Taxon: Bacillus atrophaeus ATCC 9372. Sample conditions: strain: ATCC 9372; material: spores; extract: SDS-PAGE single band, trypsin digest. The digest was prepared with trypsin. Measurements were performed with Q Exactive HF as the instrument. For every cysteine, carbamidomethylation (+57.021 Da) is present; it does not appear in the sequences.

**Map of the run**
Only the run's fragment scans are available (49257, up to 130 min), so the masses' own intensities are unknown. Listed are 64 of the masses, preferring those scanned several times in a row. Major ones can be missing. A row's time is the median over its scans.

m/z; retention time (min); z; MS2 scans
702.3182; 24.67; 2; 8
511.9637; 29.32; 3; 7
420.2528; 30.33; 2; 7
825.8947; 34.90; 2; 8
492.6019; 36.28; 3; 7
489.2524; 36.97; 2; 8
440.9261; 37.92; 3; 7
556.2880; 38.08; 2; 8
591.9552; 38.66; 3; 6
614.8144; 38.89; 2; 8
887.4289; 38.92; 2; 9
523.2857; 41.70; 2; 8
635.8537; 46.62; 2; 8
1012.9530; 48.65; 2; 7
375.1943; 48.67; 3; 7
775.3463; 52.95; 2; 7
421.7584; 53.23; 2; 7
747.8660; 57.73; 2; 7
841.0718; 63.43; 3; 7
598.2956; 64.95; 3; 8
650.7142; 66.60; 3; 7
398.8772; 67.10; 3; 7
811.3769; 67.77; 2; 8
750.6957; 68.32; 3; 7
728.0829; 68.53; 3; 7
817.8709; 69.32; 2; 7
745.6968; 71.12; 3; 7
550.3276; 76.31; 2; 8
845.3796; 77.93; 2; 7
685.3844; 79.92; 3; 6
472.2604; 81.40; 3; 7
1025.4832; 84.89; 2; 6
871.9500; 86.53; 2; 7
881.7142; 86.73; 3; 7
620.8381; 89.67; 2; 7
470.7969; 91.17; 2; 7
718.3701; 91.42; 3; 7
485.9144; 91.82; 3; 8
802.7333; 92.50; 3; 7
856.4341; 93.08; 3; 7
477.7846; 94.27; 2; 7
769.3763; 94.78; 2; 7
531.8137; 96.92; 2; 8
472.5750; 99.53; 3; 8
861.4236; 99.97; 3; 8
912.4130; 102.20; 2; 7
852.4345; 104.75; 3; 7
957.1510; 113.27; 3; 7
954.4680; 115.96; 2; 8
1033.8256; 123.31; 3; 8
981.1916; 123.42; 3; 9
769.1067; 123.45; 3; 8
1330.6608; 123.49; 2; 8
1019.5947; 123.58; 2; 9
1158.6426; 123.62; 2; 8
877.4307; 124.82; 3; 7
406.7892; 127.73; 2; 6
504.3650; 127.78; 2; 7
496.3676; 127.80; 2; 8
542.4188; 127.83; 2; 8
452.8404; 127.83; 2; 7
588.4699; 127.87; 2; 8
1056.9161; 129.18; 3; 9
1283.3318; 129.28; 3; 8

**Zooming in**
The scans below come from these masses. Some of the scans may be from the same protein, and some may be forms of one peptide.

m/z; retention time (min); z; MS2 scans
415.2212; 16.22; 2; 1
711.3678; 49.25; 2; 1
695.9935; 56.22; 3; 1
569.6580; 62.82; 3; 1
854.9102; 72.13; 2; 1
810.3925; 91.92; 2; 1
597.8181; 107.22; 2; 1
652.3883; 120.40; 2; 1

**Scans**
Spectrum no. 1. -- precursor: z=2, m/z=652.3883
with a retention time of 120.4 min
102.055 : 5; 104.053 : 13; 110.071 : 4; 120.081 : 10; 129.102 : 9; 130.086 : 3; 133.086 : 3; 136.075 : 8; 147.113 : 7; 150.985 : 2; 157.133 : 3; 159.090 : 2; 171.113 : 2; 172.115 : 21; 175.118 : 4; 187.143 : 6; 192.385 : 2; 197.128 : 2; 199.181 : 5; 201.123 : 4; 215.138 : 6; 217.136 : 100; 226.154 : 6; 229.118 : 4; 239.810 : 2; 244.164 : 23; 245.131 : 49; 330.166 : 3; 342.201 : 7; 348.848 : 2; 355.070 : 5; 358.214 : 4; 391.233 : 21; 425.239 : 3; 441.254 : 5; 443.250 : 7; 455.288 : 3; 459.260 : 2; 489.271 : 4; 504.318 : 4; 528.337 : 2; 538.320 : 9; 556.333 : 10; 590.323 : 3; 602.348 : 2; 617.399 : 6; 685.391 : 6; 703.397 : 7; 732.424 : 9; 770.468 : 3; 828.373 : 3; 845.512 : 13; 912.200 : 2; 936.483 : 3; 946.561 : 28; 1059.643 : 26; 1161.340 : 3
Proposed peptide: MIITLDLLFPK, 99%
Source protein: Long-chain-fatty-acid--CoA ligase (BATR1942_12040, A0ABM5M014)
Interpreted peaks: 104.053 [imm. M], 120.081 [imm. F], 129.102 [y1-H2O], 130.086 [y1-NH3], 147.113 [y1], 187.143 [internal IT-CO], 197.128 [internal IT-H2O], 201.123 [internal LD-CO], 215.138 [internal IT], 217.136 [a2], 226.154 [y2-H2O], 229.118 [internal LD], 244.164 [y2], 245.131 [b2], 330.166 [internal TLD], 342.201 [internal LDL], 358.214 [b3], 391.233 [y3], 441.254 [b4-H2O], 443.250 [internal ITLD], 455.288 [internal LDLL], 459.260 [b4], 489.271 [internal DLLF], 504.318 [y4], 617.399 [y5], 732.424 [y6], 845.512 [y7], 946.561 [y8], 1059.643 [y9]

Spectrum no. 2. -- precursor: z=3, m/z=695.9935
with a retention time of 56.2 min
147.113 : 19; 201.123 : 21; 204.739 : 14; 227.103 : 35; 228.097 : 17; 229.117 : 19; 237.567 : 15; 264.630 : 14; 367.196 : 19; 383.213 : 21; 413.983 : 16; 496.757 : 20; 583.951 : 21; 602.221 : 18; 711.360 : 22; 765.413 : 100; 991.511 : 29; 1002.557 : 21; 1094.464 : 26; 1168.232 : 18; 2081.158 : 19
Proposed peptide: GTSPYKEDDTPEPSTIYGK via the M+1 peak, 60%; or another sequence or form, 40%
Source protein: dTDP-4-dehydrorhamnose reductase (BATR1942_16825, A0ABM5M2J5), if the peptide is right
Interpreted peaks: 147.113 [y1], 227.103 [internal PE], 228.097 [b3-H2O], 367.196 [y3], 383.213 [y7++], 765.413 [y7], 991.511 [y9], 1094.464 [b10]

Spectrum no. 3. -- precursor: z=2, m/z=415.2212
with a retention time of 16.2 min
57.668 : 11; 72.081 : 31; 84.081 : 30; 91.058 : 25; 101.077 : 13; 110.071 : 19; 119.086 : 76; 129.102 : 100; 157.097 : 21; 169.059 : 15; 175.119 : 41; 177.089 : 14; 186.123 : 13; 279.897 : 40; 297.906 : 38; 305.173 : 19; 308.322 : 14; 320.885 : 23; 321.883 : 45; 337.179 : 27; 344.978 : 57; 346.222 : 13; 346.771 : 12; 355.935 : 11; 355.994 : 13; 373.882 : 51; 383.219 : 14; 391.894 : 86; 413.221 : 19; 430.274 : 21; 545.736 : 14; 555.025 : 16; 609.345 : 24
Proposed peptide: GVM[Oxidation]LTHR, 85%; or another sequence or form, 15%
Source protein: Long-chain-fatty-acid--CoA ligase (BATR1942_12040, A0ABM5M014)
Interpreted peaks: 72.081 [imm. V], 110.071 [imm. H], 129.102 [a2], 157.097 [b2], 175.119 [y1], 337.179 [y5++], 383.219 [precursor-CH4SO++], 413.221 [y3], 609.345 [y5-CH4SO]

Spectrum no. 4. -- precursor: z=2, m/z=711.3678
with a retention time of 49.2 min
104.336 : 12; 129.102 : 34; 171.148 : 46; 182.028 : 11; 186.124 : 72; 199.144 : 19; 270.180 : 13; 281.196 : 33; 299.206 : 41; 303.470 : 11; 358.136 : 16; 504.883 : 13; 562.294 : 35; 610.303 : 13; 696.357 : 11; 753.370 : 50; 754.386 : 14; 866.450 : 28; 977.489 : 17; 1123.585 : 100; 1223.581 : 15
Proposed peptide: VVNDQIGSPTYTK, 90%
Source protein: dTDP-4-dehydrorhamnose reductase (BATR1942_16825, A0ABM5M2J5)
Interpreted peaks: 129.102 [y1-H2O], 171.148 [a2], 199.144 [b2], 358.136 [internal NDQ], 696.357 [y6], 753.370 [y7], 866.450 [y8], 977.489 [y9-NH3], 1223.581 [y11]

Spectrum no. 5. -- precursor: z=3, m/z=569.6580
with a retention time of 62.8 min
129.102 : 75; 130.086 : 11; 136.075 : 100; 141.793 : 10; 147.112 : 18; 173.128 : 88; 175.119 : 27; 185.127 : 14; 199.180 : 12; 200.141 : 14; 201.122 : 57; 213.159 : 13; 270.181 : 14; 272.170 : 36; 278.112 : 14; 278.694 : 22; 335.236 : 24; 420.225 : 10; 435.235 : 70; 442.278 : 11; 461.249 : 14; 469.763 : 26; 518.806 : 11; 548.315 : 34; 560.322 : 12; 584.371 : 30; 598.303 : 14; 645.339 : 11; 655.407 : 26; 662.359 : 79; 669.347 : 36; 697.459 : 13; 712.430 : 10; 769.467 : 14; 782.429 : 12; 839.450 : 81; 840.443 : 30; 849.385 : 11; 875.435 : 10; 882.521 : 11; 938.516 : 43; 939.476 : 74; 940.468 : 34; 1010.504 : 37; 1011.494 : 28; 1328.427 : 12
Proposed peptide: KKDVIIAGGYNIYPR, 99%
Source protein: Long-chain-fatty-acid--CoA ligase (BATR1942_12040, A0ABM5M014)
Interpreted peaks: 129.102 [b2++], 136.075 [imm. Y], 175.119 [y1], 185.127 [internal IA], 213.159 [internal VI], 272.170 [y2], 278.112 [internal YN], 435.235 [y3], 548.315 [y4], 584.371 [b5], 645.339 [y5-NH3], 662.359 [y5], 697.459 [b6], 939.476 [y8], 1010.504 [y9]

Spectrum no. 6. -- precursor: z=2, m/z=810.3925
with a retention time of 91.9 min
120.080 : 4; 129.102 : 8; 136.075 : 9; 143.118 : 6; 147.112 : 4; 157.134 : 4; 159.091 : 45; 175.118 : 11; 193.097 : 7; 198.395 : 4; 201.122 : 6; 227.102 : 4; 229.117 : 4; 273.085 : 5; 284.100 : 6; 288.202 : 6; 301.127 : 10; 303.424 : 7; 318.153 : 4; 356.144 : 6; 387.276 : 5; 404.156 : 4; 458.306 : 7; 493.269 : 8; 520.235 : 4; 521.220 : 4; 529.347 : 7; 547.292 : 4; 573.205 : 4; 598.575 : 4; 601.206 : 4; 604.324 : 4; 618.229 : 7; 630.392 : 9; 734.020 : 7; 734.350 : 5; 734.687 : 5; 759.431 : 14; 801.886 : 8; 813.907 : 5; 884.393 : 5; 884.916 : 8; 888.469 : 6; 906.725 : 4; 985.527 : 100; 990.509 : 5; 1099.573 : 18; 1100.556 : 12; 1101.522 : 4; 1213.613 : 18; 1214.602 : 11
Proposed peptide: GYWNNPEETAAVLR, 99%
Source protein: Long-chain-fatty-acid--CoA ligase (BATR1942_12040, A0ABM5M014)
Interpreted peaks: 136.075 [imm. Y], 159.091 [imm. W], 175.118 [y1], 193.097 [a2], 227.102 [internal PE], 288.202 [y2], 301.127 [internal WN], 356.144 [internal PEE], 387.276 [y3], 458.306 [y4], 493.269 [y9++], 521.220 [b4], 529.347 [y5], 618.229 [b5-NH3], 630.392 [y6], 759.431 [y7], 801.886 [precursor-NH3++], 888.469 [y8], 985.527 [y9], 1099.573 [y10], 1213.613 [y11]

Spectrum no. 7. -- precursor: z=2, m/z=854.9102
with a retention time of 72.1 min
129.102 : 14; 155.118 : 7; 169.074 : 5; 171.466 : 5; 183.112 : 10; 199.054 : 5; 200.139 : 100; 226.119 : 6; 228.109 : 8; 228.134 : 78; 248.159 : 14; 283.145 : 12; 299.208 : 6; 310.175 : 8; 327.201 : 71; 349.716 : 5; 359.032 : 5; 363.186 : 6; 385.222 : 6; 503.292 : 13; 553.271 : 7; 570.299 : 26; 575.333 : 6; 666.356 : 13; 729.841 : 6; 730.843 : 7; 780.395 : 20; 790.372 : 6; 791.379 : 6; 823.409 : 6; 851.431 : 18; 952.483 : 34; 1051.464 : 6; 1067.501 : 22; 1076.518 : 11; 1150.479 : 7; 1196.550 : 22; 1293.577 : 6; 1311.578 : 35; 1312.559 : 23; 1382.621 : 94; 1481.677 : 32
Proposed peptide: NLVADEDTANYNRIT, 99%
Source protein: Long-chain-fatty-acid--CoA ligase (BATR1942_12040, A0ABM5M014)
Interpreted peaks: 200.139 [a2], 228.134 [b2], 299.208 [a3], 310.175 [b3-NH3], 327.201 [b3], 503.292 [y4], 666.356 [y5], 780.395 [y6], 851.431 [y7], 952.483 [y8], 1067.501 [y9], 1196.550 [y10], 1293.577 [y11-H2O], 1311.578 [y11], 1382.621 [y12], 1481.677 [y13]

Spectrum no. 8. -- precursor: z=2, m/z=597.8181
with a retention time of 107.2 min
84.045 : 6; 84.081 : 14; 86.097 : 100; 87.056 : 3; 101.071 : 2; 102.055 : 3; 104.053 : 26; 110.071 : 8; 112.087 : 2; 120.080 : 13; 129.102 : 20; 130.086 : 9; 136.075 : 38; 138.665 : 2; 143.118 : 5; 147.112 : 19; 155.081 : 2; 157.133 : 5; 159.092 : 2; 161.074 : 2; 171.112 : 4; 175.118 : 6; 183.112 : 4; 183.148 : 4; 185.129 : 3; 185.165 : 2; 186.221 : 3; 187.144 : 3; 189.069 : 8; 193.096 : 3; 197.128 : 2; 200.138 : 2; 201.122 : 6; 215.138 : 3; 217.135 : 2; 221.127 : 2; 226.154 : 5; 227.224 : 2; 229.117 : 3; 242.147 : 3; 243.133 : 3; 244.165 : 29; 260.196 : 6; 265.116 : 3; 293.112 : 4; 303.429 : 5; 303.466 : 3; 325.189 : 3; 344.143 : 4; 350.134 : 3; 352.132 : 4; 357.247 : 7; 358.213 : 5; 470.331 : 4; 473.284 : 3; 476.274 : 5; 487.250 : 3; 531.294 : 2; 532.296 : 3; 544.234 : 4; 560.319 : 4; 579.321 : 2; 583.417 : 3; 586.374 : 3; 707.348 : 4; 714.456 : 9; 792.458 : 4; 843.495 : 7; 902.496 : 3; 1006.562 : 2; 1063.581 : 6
Proposed peptide: MGYEMILLPK, 99%
Source protein: Long-chain-fatty-acid--CoA ligase (BATR1942_12040, A0ABM5M014)
Interpreted peaks: 84.045 [imm. E-H2O], 84.081 [imm. K-NH3], 86.097 [imm. L/I], 102.055 [imm. E], 104.053 [imm. M], 129.102 [y1-H2O], 130.086 [y1-NH3], 136.075 [imm. Y], 147.112 [y1], 161.074 [a2], 189.069 [b2], 226.154 [y2-H2O], 244.165 [y2], 265.116 [internal YE-CO], 293.112 [internal YE], 350.134 [internal GYE], 352.132 [b3], 357.247 [y3], 358.213 [internal MIL], 470.331 [y4], 532.296 [y9++], 583.417 [y5], 714.456 [y6], 843.495 [y7], 1006.562 [y8], 1063.581 [y9]

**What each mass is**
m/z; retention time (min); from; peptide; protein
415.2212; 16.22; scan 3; GVM[Oxidation]LTHR; Long-chain-fatty-acid--CoA ligase (A0ABM5M014)
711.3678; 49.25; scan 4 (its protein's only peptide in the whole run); VVNDQIGSPTYTK; dTDP-4-dehydrorhamnose reductase (A0ABM5M2J5) (rests on one peptide)
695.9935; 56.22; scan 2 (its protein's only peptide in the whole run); GTSPYKEDDTPEPSTIYGK via the M+1 peak (uncertain); dTDP-4-dehydrorhamnose reductase (A0ABM5M2J5), if the peptide is right (rests on one peptide)
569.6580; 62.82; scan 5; KKDVIIAGGYNIYPR; Long-chain-fatty-acid--CoA ligase (A0ABM5M014)
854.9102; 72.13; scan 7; NLVADEDTANYNRIT; Long-chain-fatty-acid--CoA ligase (A0ABM5M014)
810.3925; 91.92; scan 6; GYWNNPEETAAVLR; Long-chain-fatty-acid--CoA ligase (A0ABM5M014)
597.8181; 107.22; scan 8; MGYEMILLPK; Long-chain-fatty-acid--CoA ligase (A0ABM5M014)
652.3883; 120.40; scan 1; MIITLDLLFPK; Long-chain-fatty-acid--CoA ligase (A0ABM5M014)

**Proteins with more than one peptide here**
- Scans 1, 3, 5, 6, 7 and 8: 6 peptides of Long-chain-fatty-acid--CoA ligase (BATR1942_12040, A0ABM5M014). These scans cover residues 124-134, 223-229, 274-283, 416-429, 453-467 and 548-562 of its 562 residues.